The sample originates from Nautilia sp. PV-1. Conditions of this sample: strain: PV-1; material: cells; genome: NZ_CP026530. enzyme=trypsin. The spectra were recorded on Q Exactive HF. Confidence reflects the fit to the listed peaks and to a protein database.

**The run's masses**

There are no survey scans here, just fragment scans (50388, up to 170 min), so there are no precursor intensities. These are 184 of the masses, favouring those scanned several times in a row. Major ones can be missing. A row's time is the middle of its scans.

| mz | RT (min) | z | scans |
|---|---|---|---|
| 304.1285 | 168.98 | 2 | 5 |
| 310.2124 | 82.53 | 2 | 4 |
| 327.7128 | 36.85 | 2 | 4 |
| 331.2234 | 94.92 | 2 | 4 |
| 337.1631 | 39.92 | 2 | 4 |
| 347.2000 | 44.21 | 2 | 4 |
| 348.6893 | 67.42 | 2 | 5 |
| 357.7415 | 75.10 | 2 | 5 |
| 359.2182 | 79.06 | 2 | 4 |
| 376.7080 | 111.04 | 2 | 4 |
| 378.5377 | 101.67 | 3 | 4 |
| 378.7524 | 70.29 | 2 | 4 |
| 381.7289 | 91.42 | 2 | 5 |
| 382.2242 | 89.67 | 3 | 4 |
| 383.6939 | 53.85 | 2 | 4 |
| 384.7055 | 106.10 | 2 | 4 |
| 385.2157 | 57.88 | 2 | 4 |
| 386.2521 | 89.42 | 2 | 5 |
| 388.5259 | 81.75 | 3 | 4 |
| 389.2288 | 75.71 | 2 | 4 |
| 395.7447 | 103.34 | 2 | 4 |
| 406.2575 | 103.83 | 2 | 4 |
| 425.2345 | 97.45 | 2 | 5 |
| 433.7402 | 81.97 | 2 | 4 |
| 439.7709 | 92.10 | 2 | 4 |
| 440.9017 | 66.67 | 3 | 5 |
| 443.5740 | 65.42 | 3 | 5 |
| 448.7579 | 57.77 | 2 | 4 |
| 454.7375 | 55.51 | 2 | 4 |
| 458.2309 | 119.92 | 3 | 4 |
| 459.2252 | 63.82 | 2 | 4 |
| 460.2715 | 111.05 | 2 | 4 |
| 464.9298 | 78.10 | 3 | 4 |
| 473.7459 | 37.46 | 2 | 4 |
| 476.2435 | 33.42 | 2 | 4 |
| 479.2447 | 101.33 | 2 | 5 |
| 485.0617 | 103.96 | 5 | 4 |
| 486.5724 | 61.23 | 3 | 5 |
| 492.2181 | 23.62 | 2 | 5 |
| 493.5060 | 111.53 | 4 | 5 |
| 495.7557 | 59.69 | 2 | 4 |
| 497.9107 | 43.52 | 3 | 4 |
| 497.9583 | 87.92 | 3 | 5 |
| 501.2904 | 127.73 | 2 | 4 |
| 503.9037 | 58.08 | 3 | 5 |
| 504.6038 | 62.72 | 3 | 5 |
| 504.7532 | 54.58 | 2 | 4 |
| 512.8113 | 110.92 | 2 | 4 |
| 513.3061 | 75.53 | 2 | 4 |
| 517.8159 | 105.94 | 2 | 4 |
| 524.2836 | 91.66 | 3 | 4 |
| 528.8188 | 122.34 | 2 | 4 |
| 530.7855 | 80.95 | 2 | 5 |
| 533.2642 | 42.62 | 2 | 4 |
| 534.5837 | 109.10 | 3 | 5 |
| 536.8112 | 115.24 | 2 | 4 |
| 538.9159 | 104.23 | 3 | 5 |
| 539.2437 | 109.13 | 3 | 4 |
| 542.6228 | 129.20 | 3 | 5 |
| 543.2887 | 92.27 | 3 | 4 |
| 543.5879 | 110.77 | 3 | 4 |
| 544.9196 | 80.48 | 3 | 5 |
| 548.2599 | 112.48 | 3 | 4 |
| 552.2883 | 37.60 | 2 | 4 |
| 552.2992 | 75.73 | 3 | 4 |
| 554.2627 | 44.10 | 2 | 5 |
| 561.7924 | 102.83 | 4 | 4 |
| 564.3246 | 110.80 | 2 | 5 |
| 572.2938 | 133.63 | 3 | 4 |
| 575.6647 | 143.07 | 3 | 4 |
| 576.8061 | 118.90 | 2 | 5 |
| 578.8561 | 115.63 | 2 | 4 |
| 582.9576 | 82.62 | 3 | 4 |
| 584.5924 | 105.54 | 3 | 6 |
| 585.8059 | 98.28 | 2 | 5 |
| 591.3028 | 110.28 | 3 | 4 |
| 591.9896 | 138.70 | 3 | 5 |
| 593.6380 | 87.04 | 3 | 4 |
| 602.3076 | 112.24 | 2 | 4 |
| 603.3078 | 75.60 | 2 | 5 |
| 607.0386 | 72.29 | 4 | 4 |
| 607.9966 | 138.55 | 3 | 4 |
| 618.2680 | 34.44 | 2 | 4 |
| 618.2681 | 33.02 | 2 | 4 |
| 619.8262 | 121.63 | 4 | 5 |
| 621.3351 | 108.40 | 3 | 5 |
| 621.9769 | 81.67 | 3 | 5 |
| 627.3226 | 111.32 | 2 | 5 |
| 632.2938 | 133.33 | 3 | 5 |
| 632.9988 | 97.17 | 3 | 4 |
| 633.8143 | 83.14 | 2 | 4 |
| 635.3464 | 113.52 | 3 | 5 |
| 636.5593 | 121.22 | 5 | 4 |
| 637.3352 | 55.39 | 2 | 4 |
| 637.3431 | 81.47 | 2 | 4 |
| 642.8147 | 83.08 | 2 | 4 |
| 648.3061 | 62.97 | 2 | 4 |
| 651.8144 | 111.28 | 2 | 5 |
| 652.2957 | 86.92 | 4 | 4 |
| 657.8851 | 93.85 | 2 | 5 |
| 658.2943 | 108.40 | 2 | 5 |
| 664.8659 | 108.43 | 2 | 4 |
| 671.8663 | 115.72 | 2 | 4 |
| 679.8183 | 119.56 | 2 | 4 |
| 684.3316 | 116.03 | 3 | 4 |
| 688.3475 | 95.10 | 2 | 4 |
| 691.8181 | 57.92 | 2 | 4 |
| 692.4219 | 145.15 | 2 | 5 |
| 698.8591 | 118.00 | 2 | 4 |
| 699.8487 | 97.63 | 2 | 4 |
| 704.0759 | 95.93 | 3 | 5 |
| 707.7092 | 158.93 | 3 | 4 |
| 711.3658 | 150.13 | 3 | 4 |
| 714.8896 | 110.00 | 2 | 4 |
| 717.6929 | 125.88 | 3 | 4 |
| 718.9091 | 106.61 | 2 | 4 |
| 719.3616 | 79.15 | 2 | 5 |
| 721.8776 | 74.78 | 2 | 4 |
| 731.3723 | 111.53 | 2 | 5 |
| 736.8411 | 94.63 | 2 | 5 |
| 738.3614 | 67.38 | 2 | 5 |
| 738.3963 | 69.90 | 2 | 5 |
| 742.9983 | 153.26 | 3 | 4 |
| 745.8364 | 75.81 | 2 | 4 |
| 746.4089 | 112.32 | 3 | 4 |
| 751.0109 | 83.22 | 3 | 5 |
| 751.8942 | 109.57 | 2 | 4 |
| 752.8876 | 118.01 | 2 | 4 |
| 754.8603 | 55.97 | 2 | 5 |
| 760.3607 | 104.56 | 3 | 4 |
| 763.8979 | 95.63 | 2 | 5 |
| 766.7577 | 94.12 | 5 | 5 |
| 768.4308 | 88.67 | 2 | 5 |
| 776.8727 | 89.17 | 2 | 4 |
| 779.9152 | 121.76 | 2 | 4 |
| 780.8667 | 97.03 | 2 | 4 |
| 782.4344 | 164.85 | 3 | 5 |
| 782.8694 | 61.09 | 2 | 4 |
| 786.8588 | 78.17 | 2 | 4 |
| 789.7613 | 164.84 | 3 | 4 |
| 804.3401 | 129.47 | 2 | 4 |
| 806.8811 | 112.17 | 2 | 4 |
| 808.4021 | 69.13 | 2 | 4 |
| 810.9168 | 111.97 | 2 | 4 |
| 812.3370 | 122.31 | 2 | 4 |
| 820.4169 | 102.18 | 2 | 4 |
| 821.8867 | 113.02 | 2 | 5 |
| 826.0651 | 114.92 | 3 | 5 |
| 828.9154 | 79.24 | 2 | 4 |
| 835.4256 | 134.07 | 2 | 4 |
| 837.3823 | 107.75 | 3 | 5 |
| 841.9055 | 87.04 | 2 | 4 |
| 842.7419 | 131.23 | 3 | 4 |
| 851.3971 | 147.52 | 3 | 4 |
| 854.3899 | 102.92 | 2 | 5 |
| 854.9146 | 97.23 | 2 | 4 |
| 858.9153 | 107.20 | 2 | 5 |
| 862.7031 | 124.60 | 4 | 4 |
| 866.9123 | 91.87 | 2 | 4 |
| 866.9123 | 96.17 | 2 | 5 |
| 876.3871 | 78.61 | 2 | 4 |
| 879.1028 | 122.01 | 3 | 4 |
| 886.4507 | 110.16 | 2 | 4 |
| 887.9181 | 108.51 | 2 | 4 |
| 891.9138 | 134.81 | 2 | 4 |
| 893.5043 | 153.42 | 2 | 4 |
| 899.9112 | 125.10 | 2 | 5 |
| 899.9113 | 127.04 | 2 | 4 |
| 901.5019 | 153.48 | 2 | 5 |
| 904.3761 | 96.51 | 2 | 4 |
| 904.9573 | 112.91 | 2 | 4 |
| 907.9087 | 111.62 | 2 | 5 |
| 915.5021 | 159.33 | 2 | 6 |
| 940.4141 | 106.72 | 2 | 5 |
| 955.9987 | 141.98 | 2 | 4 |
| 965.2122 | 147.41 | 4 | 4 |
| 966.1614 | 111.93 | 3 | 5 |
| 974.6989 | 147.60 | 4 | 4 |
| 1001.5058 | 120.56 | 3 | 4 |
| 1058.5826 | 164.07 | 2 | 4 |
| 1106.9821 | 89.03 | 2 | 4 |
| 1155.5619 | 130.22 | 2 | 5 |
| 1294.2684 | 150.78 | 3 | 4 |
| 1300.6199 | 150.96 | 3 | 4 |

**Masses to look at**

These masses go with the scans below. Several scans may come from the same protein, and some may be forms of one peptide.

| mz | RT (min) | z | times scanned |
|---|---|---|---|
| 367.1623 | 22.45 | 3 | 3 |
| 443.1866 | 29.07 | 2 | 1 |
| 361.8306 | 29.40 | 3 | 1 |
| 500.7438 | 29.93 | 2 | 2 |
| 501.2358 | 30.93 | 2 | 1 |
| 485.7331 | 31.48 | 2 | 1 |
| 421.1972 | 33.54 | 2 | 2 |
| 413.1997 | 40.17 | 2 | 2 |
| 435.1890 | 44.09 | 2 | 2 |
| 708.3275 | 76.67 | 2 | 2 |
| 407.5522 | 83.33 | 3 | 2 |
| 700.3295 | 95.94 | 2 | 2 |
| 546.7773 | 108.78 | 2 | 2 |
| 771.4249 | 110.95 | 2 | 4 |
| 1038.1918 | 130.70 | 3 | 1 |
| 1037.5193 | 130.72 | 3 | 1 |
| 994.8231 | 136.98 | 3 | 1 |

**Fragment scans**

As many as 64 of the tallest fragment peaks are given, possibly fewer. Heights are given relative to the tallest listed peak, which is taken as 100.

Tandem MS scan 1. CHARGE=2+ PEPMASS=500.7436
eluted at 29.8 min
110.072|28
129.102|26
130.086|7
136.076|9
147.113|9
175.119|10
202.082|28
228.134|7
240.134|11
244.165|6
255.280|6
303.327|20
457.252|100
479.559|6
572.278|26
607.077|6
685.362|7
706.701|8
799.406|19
Fragment annotation: y4 = 457.252; b2 = 202.082; y5 = 572.278; y7 = 799.406; y1 = 175.119; y6 = 685.362; int. NI = 228.134
Rank 1: SNNIDPNAR (0.99)
Protein: Periplasmic nitrate reductase (napA, B9L8L4, Nautilia profundicola)

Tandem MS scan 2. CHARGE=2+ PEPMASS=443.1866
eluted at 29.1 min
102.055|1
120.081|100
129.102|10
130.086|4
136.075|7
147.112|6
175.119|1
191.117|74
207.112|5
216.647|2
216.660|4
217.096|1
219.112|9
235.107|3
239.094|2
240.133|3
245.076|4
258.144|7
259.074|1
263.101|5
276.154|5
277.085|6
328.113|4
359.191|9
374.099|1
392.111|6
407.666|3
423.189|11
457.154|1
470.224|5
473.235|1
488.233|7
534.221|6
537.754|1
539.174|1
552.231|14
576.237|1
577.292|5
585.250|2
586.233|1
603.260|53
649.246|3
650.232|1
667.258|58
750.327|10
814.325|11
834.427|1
Fragment annotation: imm. F = 120.081; a2 = 191.117; y5 = 667.258; y5-CH4SO = 603.260; y4 = 552.231; y6 = 814.325; y3 = 423.189; y6-CH4SO = 750.327; y1-H2O = 129.102; b2 = 219.112; y3-CH4SO = 359.191; y4-CH4SO = 488.233; y2-H2O = 258.144; int. EM[Oxidation] = 277.085; y1 = 147.112; y4-H2O = 534.221; int. DEM[Oxidation] = 392.111; y2 = 276.154; int. FD = 263.101; int. DE = 245.076; y1-NH3 = 130.086; y5-H2O = 649.246; y6(2+) = 407.666; int. FD-CO = 235.107; int. EM[Oxidation]-H2O = 259.074; y5-NH3 = 650.232; imm. E = 102.055; int. DEM[Oxidation]-H2O = 374.099
Rank 1: AFDEM[Oxidation]EK (0.99)
Protein: Periplasmic nitrate reductase (napA, B9L8L4, Nautilia profundicola)

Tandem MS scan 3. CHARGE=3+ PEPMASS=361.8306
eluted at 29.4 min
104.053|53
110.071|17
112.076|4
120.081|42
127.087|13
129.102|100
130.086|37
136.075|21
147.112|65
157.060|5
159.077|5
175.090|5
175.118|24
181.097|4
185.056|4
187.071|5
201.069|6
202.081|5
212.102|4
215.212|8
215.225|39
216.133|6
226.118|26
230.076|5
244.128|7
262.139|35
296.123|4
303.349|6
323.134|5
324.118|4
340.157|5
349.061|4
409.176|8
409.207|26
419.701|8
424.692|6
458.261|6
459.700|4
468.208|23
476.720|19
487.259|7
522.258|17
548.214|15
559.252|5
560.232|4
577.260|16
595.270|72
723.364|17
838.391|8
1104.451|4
Fragment annotation: y1-H2O = 129.102; y5 = 595.270; y1 = 147.112; imm. M = 104.053; imm. F = 120.081; y1-NH3 = 130.086; y2 = 262.139; y3 = 409.207; y8-NH3(2+) = 468.208; y8(2+) = 476.720; y6 = 723.364; y5-H2O = 577.260; y7 = 838.391; y7(2+) = 419.701; y2-H2O = 244.128; int. ND = 230.076; int. GE = 187.071; int. ND-CO = 202.081; int. GE-CO = 159.077
Rank 1: MNDKGEFDK (0.99)
Protein: Periplasmic nitrate reductase (napA, B9L8L4, Nautilia profundicola)

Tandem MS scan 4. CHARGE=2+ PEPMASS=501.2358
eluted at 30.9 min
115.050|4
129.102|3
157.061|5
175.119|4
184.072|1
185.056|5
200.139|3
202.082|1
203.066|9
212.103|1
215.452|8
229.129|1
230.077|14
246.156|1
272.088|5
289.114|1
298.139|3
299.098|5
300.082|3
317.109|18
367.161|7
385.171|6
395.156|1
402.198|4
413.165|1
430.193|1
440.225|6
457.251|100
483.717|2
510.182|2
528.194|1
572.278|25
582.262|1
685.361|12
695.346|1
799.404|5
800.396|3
Against scan 1, this peptide measures about 0.98 Da heavier. Recurring here: that scan's y1, y4, y5, y6 and y7. Moved by the same mass: scan 1's b2 to 203.066.
Fragment annotation: y4 = 457.251; y5 = 572.278; b3 = 317.109; int. N[Deamidated]N = 230.077; y6 = 685.361; b2 = 203.066; y4-NH3 = 440.225; y7 = 799.404; b3-H2O = 299.098; b2-H2O = 185.056; y1 = 175.119; a4 = 402.198; b3-NH3 = 300.082; b4 = 430.193; a3 = 289.114; y4(2+) = 229.129; b4-NH3 = 413.165; b5-NH3 = 528.194; int. PN = 212.103; int. N[Deamidated]N-CO = 202.082; y2 = 246.156
Rank 1: SN[Deamidated]NIDPNAR (0.55); SNN[Deamidated]IDPNAR (0.45)
Same sequence; the site is what is uncertain.
Protein: Periplasmic nitrate reductase (napA, B9L8L4, Nautilia profundicola)

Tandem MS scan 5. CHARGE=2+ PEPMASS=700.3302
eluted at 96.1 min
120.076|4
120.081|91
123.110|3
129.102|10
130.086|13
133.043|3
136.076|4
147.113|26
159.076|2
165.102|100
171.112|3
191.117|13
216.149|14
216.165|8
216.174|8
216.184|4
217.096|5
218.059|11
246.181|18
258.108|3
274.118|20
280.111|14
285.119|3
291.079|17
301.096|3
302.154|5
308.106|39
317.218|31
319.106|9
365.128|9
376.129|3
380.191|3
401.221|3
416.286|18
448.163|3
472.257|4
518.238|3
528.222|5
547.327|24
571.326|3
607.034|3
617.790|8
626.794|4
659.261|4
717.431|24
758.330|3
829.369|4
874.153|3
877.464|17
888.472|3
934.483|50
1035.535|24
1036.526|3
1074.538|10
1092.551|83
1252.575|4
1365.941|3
Fragment annotation: imm. F = 120.081; y11 = 1092.551; y9 = 934.483; b2 = 308.106; y3 = 317.218; y1 = 147.113; y5 = 547.327; y7 = 717.431; y10 = 1035.535; y4 = 416.286; y2 = 246.181; y8 = 877.464; a2 = 280.111; y1-NH3 = 130.086; int. C[Carbamidomethyl]G = 218.059; y1-H2O = 129.102; y11-H2O = 1074.538; b3 = 365.128; int. C[Carbamidomethyl]GT = 319.106; y12-H2O(2+) = 617.790; int. GIM = 302.154; y12(2+) = 626.794; y12 = 1252.575; imm. C(cam) = 133.043; int. C[Carbamidomethyl]GTG = 376.129; int. GIMV = 401.221; b4-H2O = 448.163; int. GI = 171.112; int. C[Carbamidomethyl]GT-H2O = 301.096; int. GT = 159.076
Rank 1: FC[Carbamidomethyl]GTGC[Carbamidomethyl]GIMVAVK (0.99)
Protein: Periplasmic nitrate reductase (napA, B9L8L4, Nautilia profundicola)

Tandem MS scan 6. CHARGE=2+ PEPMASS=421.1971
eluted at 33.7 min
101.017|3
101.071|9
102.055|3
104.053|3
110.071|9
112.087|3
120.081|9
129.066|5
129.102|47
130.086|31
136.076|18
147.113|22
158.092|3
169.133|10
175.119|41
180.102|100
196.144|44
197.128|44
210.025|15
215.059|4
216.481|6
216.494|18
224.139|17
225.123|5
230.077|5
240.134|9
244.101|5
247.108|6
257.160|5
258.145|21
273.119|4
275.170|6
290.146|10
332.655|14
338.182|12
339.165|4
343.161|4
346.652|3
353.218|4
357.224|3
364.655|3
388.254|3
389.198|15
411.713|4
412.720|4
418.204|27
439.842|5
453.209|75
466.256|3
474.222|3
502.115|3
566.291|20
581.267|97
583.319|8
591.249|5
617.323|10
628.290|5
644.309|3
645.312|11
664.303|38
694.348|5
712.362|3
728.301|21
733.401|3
Fragment annotation: y5 = 581.267; b2-CH4SO = 197.128; y1 = 175.119; y6-CH4SO = 664.303; y4 = 418.204; y6 = 728.301; imm. Y = 136.076; parent-CH4SO(2+) = 389.198; y6-CH4SO(2+) = 332.655; y2 = 290.146; y2-NH3 = 273.119; imm. R-NH3 = 112.087; imm. M = 104.053; y6(2+) = 364.655; y1-NH3 = 158.092
Rank 1: IM[Oxidation]YGADR (0.98)
Protein: Periplasmic nitrate reductase (napA, B9L8L4, Nautilia profundicola)

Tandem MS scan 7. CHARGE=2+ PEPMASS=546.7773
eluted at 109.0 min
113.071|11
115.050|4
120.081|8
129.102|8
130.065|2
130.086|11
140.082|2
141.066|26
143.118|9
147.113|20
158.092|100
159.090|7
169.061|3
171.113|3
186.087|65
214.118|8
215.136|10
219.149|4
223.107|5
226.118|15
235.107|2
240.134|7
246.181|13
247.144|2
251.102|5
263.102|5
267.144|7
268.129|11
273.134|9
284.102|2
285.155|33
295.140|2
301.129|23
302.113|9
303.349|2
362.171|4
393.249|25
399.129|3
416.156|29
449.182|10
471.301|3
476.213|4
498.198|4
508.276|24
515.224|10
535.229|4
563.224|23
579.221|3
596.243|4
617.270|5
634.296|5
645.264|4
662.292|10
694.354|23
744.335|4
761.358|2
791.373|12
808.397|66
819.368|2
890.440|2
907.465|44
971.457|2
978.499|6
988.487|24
Fragment annotation: a2 = 158.092; y6 = 808.397; b2 = 186.087; y7 = 907.465; b3 = 285.155; int. NWD = 416.156; y3 = 393.249; y4 = 508.276; y5 = 694.354; int. NW = 301.129; int. NWDF = 563.224; y1 = 147.113; y2 = 246.181; y6-NH3 = 791.373; y1-NH3 = 130.086; b3-NH3 = 268.129; int. VNWD = 515.224; int. WDF = 449.182; int. AV-CO = 143.118; int. WD = 302.113; int. NW-CO = 273.134; y1-H2O = 129.102; imm. F = 120.081; int. VN = 214.118; b3-H2O = 267.144; imm. W = 159.090; y8 = 978.499; int. DF = 263.102; int. DFV = 362.171; int. FV-CO = 219.149; b2-NH3 = 169.061; int. AV = 171.113; int. DF-CO = 235.107; int. FV = 247.144; y7-NH3 = 890.440
Rank 1: NAVNWDFVK (0.99)
Protein: Periplasmic nitrate reductase (napA, B9L8L4, Nautilia profundicola)

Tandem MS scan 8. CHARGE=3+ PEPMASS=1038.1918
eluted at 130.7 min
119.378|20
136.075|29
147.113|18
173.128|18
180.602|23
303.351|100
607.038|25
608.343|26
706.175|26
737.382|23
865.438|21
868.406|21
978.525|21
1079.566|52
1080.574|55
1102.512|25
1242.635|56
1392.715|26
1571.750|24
Fragment annotation: y11 = 1242.635; y10 13C = 1080.574; y10 = 1079.566; imm. Y = 136.075; y6 = 608.343; b13 = 1392.715; y15 = 1571.750; y7 = 737.382; y8 = 865.438; y9 = 978.525; y1 = 147.113
Rank 1: KYYNELGPTGVAVFGSGQYTIQEGYAAVK isolated at M+2 (0.90)
Protein: Periplasmic nitrate reductase (napA, B9L8L4, Nautilia profundicola)

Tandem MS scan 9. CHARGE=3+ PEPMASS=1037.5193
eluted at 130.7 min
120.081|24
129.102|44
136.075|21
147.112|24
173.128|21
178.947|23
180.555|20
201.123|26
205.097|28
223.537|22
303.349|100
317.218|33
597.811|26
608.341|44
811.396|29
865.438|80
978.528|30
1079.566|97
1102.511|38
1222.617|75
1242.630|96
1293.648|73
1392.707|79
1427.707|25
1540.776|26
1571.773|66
Fragment annotation: y10 = 1079.566; y11 = 1242.630; y8 = 865.438; b13 = 1392.707; b11 = 1222.617; b12 = 1293.648; y15 = 1571.773; y6 = 608.341; y1-H2O = 129.102; y3 = 317.218; y9 = 978.528; b6 = 811.396; int. FG = 205.097; y13 = 1427.707; imm. F = 120.081; y1 = 147.112; imm. Y = 136.075
Rank 1: KYYNELGPTGVAVFGSGQYTIQEGYAAVK (0.90)
Protein: Periplasmic nitrate reductase (napA, B9L8L4, Nautilia profundicola)

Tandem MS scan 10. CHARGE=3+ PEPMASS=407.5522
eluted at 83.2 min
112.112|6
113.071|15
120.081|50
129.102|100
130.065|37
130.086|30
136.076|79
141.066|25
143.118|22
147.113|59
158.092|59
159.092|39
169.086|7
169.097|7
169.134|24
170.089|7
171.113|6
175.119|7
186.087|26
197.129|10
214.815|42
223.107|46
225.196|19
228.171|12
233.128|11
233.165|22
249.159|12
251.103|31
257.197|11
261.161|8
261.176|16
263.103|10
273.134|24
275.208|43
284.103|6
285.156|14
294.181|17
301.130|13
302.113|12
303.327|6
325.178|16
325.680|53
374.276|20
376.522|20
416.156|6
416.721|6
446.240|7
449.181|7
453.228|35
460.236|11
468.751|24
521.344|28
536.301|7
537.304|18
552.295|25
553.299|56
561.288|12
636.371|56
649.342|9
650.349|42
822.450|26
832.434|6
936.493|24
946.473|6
Against scan 7, this peptide measures about 128.09 Da heavier. The peaks in common include that scan's b2, b3 and y1. Shifted by that mass: that scan's y2 to 374.276 (y3 here), y3 to 521.344 (y4 here), y4 to 636.371 (y5 here), y5 to 822.450 (y6 here), y6 to 936.493 (y7 here).
Fragment annotation: y1-H2O = 129.102; y1 = 147.113; a2 = 158.092; y5 = 636.371; imm. F = 120.081; y2 = 275.208; imm. W = 159.092; y1-NH3 = 130.086; y4 = 521.344; b2 = 186.087; y6 = 822.450; y7 = 936.493; y7(2+) = 468.751; y3 = 374.276; y4(2+) = 261.176; b3 = 285.156; y2-H2O = 257.197; y7-NH3(2+) = 460.236; int. WDF = 449.181; int. NWD = 416.156
Rank 1: NAVNWDFVKK (0.99)
Protein: Periplasmic nitrate reductase (napA, B9L8L4, Nautilia profundicola)

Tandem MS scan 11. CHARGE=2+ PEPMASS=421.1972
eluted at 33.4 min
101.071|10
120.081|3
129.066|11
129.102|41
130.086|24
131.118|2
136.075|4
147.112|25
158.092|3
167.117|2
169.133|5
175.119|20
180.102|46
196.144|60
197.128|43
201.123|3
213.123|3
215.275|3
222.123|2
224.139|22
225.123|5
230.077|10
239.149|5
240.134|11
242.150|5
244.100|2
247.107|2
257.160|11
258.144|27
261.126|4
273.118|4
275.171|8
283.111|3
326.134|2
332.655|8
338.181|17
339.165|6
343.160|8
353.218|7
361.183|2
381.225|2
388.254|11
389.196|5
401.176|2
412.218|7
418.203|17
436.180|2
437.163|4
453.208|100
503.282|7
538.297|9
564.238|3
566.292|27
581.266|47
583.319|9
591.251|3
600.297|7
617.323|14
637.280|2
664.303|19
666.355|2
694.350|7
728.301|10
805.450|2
The same precursor as scan 6 and at about the same time. Recurring here: scan 6's y1, y4, y5 and y6.
Fragment annotation: y5 = 581.266; b2-CH4SO = 197.128; y1 = 175.119; y6-CH4SO = 664.303; y4 = 418.203; y6 = 728.301; parent-CH4SO(2+) = 389.196; b2 = 261.126; imm. Y = 136.075; y2-NH3 = 273.118; y5-NH3 = 564.238; y1-NH3 = 158.092; y4-NH3 = 401.176; y3 = 361.183
Rank 1: IM[Oxidation]YGADR (0.90)
Protein: Periplasmic nitrate reductase (napA, B9L8L4, Nautilia profundicola)

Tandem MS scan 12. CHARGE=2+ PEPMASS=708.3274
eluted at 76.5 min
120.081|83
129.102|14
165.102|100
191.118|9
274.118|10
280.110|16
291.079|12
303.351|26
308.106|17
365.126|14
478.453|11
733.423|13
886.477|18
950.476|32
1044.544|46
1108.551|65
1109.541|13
Relative to scan 5, the neutral mass is about 15.99 Da heavier. The peaks in common include scan 5's b2 and b3. Moved by the same mass: that scan's y7 to 733.423, y9 to 950.476, y11 to 1108.551.
Fragment annotation: imm. F = 120.081; y11 = 1108.551; y11-CH4SO = 1044.544; y9 = 950.476; y9-CH4SO = 886.477; b2 = 308.106; a2 = 280.110; y1-H2O = 129.102; b3 = 365.126; y7 = 733.423
Rank 1: FC[Carbamidomethyl]GTGC[Carbamidomethyl]GIM[Oxidation]VAVK (0.90)
Protein: Periplasmic nitrate reductase (napA, B9L8L4, Nautilia profundicola)

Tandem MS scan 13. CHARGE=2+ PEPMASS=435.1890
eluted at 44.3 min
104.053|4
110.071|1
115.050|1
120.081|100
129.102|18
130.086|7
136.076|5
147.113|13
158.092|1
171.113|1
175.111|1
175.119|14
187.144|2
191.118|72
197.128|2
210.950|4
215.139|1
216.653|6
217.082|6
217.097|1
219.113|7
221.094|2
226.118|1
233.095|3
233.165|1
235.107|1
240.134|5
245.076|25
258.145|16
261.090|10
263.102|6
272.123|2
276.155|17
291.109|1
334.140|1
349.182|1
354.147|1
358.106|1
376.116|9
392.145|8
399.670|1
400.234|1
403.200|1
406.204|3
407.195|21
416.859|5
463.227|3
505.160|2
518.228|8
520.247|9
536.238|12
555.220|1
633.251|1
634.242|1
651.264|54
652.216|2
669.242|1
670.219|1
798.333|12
Relative to scan 2, this peptide measures about 16.00 Da lighter. Recurring here: scan 2's b2, y1 and y2. Moved by the same mass, divided by the ion's charge: that scan's y3 to 407.195, y4 to 536.238, y5 to 651.264, y6 to 798.333, y6(2+) to 399.670.
Fragment annotation: imm. F = 120.081; a2 = 191.118; y5 = 651.264; int. DE = 245.076; y3 = 407.195; y1-H2O = 129.102; y2 = 276.155; y2-H2O = 258.145; y1 = 147.113; y4 = 536.238; y6 = 798.333; int. EM = 261.090; int. DEM = 376.116; int. FDE = 392.145; y4-H2O = 518.228; y1-NH3 = 130.086; b2 = 219.113; int. FD = 263.102; int. DE-CO = 217.082; imm. M = 104.053; int. EM-CO = 233.095; int. DEME = 505.160; b3 = 334.140; int. DEM-H2O = 358.106; y5-NH3 = 634.242; int. FD-CO = 235.107; y5-H2O = 633.251; y6(2+) = 399.670
Rank 1: AFDEMEK (0.99)
Protein: Periplasmic nitrate reductase (napA, B9L8L4, Nautilia profundicola)

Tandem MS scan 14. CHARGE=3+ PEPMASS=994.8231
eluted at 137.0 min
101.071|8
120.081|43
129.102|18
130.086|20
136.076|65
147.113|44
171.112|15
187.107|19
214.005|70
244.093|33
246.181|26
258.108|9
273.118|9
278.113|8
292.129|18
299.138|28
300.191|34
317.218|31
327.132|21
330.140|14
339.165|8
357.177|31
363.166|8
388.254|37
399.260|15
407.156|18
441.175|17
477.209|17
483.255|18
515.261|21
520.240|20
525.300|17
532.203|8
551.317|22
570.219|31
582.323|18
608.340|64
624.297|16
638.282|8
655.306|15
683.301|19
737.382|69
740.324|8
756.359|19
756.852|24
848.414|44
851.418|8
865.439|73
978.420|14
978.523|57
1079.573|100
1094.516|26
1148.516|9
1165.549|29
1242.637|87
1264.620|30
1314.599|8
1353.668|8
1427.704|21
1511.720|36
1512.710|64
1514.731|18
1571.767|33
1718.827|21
Compared with scan 9, this peptide measures about 128.09 Da lighter. The peaks in common include scan 9's y3, y6, y8, y9, y10, y11, y13 and y15. Moved by the same mass: that scan's b6 to 683.301 (b5 here), b11 to 1094.516 (b10 here), b12 to 1165.549 (b11 here), b13 to 1264.620 (b12 here).
Fragment annotation: y10 = 1079.573; y11 = 1242.637; y8 = 865.439; y7 = 737.382; imm. Y = 136.076; y6 = 608.340; y9 = 978.523; y1 = 147.113; y8-NH3 = 848.414; imm. F = 120.081; y4 = 388.254; y3-NH3 = 300.191; y15 = 1571.767; int. NE = 244.093; y3 = 317.218; b4 = 570.219; int. NEL = 357.177; b12 = 1264.620; b11 = 1165.549; a2 = 299.138; b10 = 1094.516; y2 = 246.181; y5 = 551.317; y13 = 1427.704; y16 = 1718.827; b2 = 327.132; int. YNEL = 520.240; y1-NH3 = 130.086; b5 = 683.301; y14 = 1514.731; y1-H2O = 129.102; int. QY = 292.129; int. YNE = 407.156; int. PTGVAV = 525.300; b3 = 441.175; int. LG = 171.112; a5 = 655.306; b9-NH3 = 978.420; int. GSGQ = 330.140; int. SGQ = 273.118; int. QE = 258.108; b11-NH3 = 1148.516; imm. Q = 101.071; int. YN = 278.113; int. GYAA = 363.166; b6 = 740.324; int. NEL-H2O = 339.165; y12-NH3 = 1353.668
Rank 1: YYNELGPTGVAVFGSGQYTIQEGYAAVK (0.99)
Protein: Periplasmic nitrate reductase (napA, B9L8L4, Nautilia profundicola)

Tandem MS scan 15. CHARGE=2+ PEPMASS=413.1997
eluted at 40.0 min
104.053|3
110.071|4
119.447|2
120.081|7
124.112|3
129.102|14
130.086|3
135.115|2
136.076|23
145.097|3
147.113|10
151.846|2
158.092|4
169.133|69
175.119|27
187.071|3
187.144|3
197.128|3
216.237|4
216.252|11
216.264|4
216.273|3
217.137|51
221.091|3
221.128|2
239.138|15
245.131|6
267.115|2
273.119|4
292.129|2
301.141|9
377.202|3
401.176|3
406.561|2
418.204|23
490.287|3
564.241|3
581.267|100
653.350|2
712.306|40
Relative to scan 6, the neutral mass is about 15.99 Da lighter. Recurring here: scan 6's y1, y4 and y5. Shifted by that mass: scan 6's y6 to 712.306.
Fragment annotation: y5 = 581.267; a2 = 217.137; y6 = 712.306; y1 = 175.119; imm. Y = 136.076; y4 = 418.204; b2 = 245.131; y2-NH3 = 273.119; y1-NH3 = 158.092; y4-NH3 = 401.176; int. AD = 187.071; int. YG = 221.091; imm. M = 104.053; y5-NH3 = 564.241; int. YGA = 292.129
Rank 1: IMYGADR (0.95)
Protein: Periplasmic nitrate reductase (napA, B9L8L4, Nautilia profundicola)

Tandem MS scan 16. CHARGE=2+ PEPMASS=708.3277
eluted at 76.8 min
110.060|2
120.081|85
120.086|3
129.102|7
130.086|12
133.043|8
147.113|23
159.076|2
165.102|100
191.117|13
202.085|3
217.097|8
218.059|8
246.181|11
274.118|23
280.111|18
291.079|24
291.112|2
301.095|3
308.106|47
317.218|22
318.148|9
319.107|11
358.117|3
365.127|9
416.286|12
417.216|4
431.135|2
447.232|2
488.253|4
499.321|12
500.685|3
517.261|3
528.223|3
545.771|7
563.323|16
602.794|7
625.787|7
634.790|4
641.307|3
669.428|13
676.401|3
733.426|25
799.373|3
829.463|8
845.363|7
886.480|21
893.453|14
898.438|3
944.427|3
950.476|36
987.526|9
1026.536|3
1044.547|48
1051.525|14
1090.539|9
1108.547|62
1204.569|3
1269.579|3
Same precursor as scan 12 and at about the same time. Recurring here: scan 12's b2, b3, y7, y9 and y11.
Fragment annotation: imm. F = 120.081; y11 = 1108.547; y11-CH4SO = 1044.547; b2 = 308.106; y9 = 950.476; y7 = 733.426; y1 = 147.113; y3 = 317.218; y9-CH4SO = 886.480; a2 = 280.111; y5 = 563.323; y10 = 1051.525; y8 = 893.453; y7-CH4SO = 669.428; y4 = 416.286; y5-CH4SO = 499.321; y1-NH3 = 130.086; y2 = 246.181; int. C[Carbamidomethyl]GT = 319.107; y11-H2O = 1090.539; b3 = 365.127; int. GIM[Oxidation] = 318.148; y10-CH4SO = 987.526; imm. C(cam) = 133.043; y8-CH4SO = 829.463; int. C[Carbamidomethyl]G = 218.059; y12-H2O(2+) = 625.787; y12-CH4SO(2+) = 602.794; y11-H2O(2+) = 545.771; y1-H2O = 129.102; y12(2+) = 634.790; int. GIM[Oxidation]V = 417.216; y10-H2O(2+) = 517.261; int. C[Carbamidomethyl]GT-H2O = 301.095; y6 = 676.401; y8(2+) = 447.232; int. GT = 159.076
Rank 1: FC[Carbamidomethyl]GTGC[Carbamidomethyl]GIM[Oxidation]VAVK (0.99)
Protein: Periplasmic nitrate reductase (napA, B9L8L4, Nautilia profundicola)

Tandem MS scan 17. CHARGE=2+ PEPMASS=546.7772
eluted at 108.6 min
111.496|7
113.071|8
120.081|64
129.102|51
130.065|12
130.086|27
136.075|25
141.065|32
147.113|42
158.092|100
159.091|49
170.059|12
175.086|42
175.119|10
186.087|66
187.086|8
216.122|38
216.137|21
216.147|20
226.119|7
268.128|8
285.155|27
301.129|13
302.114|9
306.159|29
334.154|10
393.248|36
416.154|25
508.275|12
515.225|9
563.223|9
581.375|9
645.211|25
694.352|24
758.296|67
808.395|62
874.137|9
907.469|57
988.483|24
The same precursor as scan 7 and at about the same time. Shared peaks include that scan's b2, b3, y1, y3, y4, y5, y6 and y7.
Fragment annotation: a2 = 158.092; b2 = 186.087; imm. F = 120.081; y6 = 808.395; y7 = 907.469; y1-H2O = 129.102; imm. W = 159.091; y1 = 147.113; y3 = 393.248; y1-NH3 = 130.086; b3 = 285.155; int. NWD = 416.154; y5 = 694.352; int. NW = 301.129; y4 = 508.275; int. VNWD = 515.225; int. WD = 302.114; int. NWDF = 563.223; b3-NH3 = 268.128
Rank 1: NAVNWDFVK (0.99)
Protein: Periplasmic nitrate reductase (napA, B9L8L4, Nautilia profundicola)

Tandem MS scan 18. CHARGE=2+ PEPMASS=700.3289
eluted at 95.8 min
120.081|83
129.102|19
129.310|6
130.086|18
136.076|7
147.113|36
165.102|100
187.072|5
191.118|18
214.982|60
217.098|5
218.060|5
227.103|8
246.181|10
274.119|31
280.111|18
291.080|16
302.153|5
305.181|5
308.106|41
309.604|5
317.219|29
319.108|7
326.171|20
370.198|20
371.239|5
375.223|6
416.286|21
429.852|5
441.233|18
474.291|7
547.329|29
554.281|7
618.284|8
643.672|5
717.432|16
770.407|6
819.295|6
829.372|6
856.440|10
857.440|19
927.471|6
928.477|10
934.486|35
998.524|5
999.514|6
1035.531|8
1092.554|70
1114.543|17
The same precursor as scan 5 and at about the same time. Recurring here: scan 5's y2, y3, y4, y5, y7, y9, y10 and y11.
Fragment annotation: imm. F = 120.081; y11 = 1092.554; b2 = 308.106; y1 = 147.113; y9 = 934.486; y5 = 547.329; y3 = 317.219; y4 = 416.286; y1-H2O = 129.102; a2 = 280.111; y1-NH3 = 130.086; y7 = 717.432; y2 = 246.181; y12-NH3(2+) = 618.284; y10 = 1035.531; int. C[Carbamidomethyl]GT = 319.108; int. GIM = 302.153; int. C[Carbamidomethyl]G = 218.060
Rank 1: FC[Carbamidomethyl]GTGC[Carbamidomethyl]GIMVAVK (0.99)
Protein: Periplasmic nitrate reductase (napA, B9L8L4, Nautilia profundicola)

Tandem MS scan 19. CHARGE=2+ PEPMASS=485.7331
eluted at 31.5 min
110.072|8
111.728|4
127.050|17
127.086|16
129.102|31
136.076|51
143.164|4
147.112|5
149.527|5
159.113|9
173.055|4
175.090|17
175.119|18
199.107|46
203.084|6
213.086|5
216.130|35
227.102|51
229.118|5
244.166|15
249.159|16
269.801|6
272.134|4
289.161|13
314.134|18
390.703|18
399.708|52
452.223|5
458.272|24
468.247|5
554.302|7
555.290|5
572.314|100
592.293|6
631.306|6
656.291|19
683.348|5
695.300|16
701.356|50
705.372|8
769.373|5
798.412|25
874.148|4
Fragment annotation: y5 = 572.314; y7(2+) = 399.708; y6 = 701.356; y7 = 798.412; y1 = 175.119; int. PES = 314.134; y7-H2O(2+) = 390.703; y2 = 289.161; y5-H2O = 554.302; y5-NH3 = 555.290; y6-H2O = 683.348; y2-NH3 = 272.134; b2 = 173.055
Rank 1: GDPESPVNR (0.90)
Protein: Periplasmic nitrate reductase (napA, B9L8L4, Nautilia profundicola)

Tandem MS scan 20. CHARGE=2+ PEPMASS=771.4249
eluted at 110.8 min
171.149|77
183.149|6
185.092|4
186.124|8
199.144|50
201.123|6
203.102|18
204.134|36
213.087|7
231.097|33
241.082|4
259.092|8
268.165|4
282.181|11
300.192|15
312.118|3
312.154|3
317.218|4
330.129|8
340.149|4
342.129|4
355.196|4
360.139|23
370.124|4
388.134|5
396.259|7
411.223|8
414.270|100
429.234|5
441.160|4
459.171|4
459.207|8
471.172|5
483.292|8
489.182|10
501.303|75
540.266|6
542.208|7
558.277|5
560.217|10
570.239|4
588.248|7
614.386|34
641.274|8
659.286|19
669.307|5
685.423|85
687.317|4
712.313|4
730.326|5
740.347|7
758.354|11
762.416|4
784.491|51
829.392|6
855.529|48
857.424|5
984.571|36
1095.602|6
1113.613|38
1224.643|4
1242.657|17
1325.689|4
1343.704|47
Fragment annotation: y4 = 414.270; y7 = 685.423; a2 = 171.149; y5 = 501.303; y8 = 784.491; b2 = 199.144; y9 = 855.529; y13 = 1343.704; y11 = 1113.613; y10 = 984.571; y2 = 204.134; y6 = 614.386; int. TE = 231.097; int. TEE = 360.139; int. TE-CO = 203.102; y12 = 1242.657; b3 = 300.192; b7 = 758.354; b3-H2O = 282.181; int. TEEE = 489.182; b4-H2O = 411.223; int. EEA = 330.129; int. EE = 259.092; int. VTEE = 459.207; y5-H2O = 483.292; y2-H2O = 186.124; b7-H2O = 740.347; y4-H2O = 396.259; int. TE-H2O = 213.087; y11-H2O = 1095.602; b5-H2O = 540.266; int. VT = 201.123; int. EEE = 388.134; b4 = 429.234; b6-H2O = 669.307; b5 = 558.277; b8 = 857.424; int. EE-H2O = 241.082; b6 = 687.317; y12-H2O = 1224.643; int. SP = 185.092; int. EEE-H2O = 370.124; int. PIG = 268.165; y13-H2O = 1325.689; int. TEE-H2O = 342.129; y3 = 317.218; int. SPIG = 355.196; parent-H2O(2+) = 762.416; int. EEEA = 459.171; int. EEA-H2O = 312.118
Rank 1: VVTEEEAVALSPIGK (0.99)
Protein: Periplasmic nitrate reductase (napA, B9L8L4, Nautilia profundicola)

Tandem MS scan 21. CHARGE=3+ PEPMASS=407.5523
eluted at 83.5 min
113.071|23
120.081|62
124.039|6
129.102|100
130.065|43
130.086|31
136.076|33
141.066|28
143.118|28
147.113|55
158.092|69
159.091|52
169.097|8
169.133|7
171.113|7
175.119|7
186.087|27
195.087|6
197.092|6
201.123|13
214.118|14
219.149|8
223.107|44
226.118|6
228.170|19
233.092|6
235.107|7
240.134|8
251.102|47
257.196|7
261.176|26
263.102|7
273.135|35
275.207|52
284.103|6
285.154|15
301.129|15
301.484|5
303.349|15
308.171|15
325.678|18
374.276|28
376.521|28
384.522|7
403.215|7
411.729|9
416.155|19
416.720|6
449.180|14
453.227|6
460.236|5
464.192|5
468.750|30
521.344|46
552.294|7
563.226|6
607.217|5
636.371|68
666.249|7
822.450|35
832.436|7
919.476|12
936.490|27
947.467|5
Same precursor as scan 10 and at about the same time. Recurring here: that scan's y2, y3, y4, y4(2+), y5, y6, y7 and y7(2+).
Fragment annotation: y1-H2O = 129.102; a2 = 158.092; y5 = 636.371; imm. F = 120.081; y1 = 147.113; imm. W = 159.091; y2 = 275.207; y4 = 521.344; y6 = 822.450; int. NW-CO = 273.135; y1-NH3 = 130.086; y7(2+) = 468.750; int. AV-CO = 143.118; y3 = 374.276; y7 = 936.490; b2 = 186.087; y4(2+) = 261.176; int. NWD = 416.155; int. VK = 228.170; int. NW = 301.129; b3 = 285.154; int. WDF = 449.180; int. VN = 214.118; y6(2+) = 411.729; int. DF-CO = 235.107; int. AV = 171.113; int. DF = 263.102; y2-H2O = 257.196; y6-NH3(2+) = 403.215; int. NWDF = 563.226; y7-NH3(2+) = 460.236
Rank 1: NAVNWDFVKK (0.99)
Protein: Periplasmic nitrate reductase (napA, B9L8L4, Nautilia profundicola)

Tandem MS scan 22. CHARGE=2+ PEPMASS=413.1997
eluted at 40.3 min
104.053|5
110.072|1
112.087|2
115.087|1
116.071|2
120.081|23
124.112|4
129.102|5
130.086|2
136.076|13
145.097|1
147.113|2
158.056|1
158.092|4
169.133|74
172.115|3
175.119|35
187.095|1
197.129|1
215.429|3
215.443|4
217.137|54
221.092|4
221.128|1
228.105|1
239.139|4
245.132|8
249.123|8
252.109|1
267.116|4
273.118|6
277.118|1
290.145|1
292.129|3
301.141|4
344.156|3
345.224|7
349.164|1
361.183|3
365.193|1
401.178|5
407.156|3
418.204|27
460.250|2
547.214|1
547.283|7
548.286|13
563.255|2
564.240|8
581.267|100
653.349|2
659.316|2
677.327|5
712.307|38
Same precursor as scan 15 and at about the same time. Shared peaks include scan 15's b2, y1, y4, y5 and y6.
Fragment annotation: y5 = 581.267; a2 = 217.137; y6 = 712.307; y1 = 175.119; y4 = 418.204; imm. Y = 136.076; b2 = 245.132; y5-NH3 = 564.240; y2-NH3 = 273.118; y4-NH3 = 401.178; imm. M = 104.053; y1-NH3 = 158.092; int. YG = 221.092; y3-NH3 = 344.156; int. YGAD = 407.156; y3 = 361.183; int. YGA = 292.129; imm. R-NH3 = 112.087; y5-H2O = 563.255; y2 = 290.145
Rank 1: IMYGADR (0.99)
Protein: Periplasmic nitrate reductase (napA, B9L8L4, Nautilia profundicola)

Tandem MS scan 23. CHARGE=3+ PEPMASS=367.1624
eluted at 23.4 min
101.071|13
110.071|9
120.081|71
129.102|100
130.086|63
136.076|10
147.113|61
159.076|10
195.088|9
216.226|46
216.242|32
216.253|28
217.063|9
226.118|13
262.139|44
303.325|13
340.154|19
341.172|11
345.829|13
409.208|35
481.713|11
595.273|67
Relative to scan 3, this peptide measures about 16.00 Da heavier. Shared peaks include that scan's y1, y2, y3 and y5.
Fragment annotation: y1-H2O = 129.102; imm. F = 120.081; y5 = 595.273; y1-NH3 = 130.086; y1 = 147.113; y2 = 262.139; y3 = 409.208; parent-CH4SO(3+) = 345.829
Rank 1: M[Oxidation]NDKGEFDK (0.99)
Protein: Periplasmic nitrate reductase (napA, B9L8L4, Nautilia profundicola)

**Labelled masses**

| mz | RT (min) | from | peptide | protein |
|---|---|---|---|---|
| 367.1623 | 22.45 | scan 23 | M[Oxidation]NDKGEFDK | napA |
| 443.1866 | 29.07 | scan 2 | AFDEM[Oxidation]EK | napA |
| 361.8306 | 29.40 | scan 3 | MNDKGEFDK | napA |
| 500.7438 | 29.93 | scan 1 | SNNIDPNAR | napA |
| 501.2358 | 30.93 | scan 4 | SN[Deamidated]NIDPNAR (site uncertain) | napA |
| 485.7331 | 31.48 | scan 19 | GDPESPVNR | napA |
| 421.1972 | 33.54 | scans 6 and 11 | IM[Oxidation]YGADR | napA |
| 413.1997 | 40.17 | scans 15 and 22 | IMYGADR | napA |
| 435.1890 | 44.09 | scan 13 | AFDEMEK | napA |
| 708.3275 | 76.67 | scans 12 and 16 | FC[Carbamidomethyl]GTGC[Carbamidomethyl]GIM[Oxidation]VAVK | napA |
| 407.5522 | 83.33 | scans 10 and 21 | NAVNWDFVKK | napA |
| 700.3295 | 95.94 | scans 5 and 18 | FC[Carbamidomethyl]GTGC[Carbamidomethyl]GIMVAVK | napA |
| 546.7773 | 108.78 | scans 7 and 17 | NAVNWDFVK | napA |
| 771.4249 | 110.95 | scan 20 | VVTEEEAVALSPIGK | napA |
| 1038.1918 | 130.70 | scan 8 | KYYNELGPTGVAVFGSGQYTIQEGYAAVK isolated at M+2 | napA |
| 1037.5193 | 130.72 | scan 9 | KYYNELGPTGVAVFGSGQYTIQEGYAAVK | napA |
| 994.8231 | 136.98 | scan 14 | YYNELGPTGVAVFGSGQYTIQEGYAAVK | napA |

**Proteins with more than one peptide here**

- Scans 1, 2, 3, 4, 5, 6, 7, 8, 9, 10, 11, 12, 13, 14, 15, 16, 17, 18, 19, 20, 21, 22 and 23: 11 peptides of Periplasmic nitrate reductase (napA, B9L8L4, Nautilia profundicola). These scans cover residues 49-61, 70-78, 91-97, 105-113, 125-131, 135-163, 171-179, 282-291 and 329-343 of its 937 residues.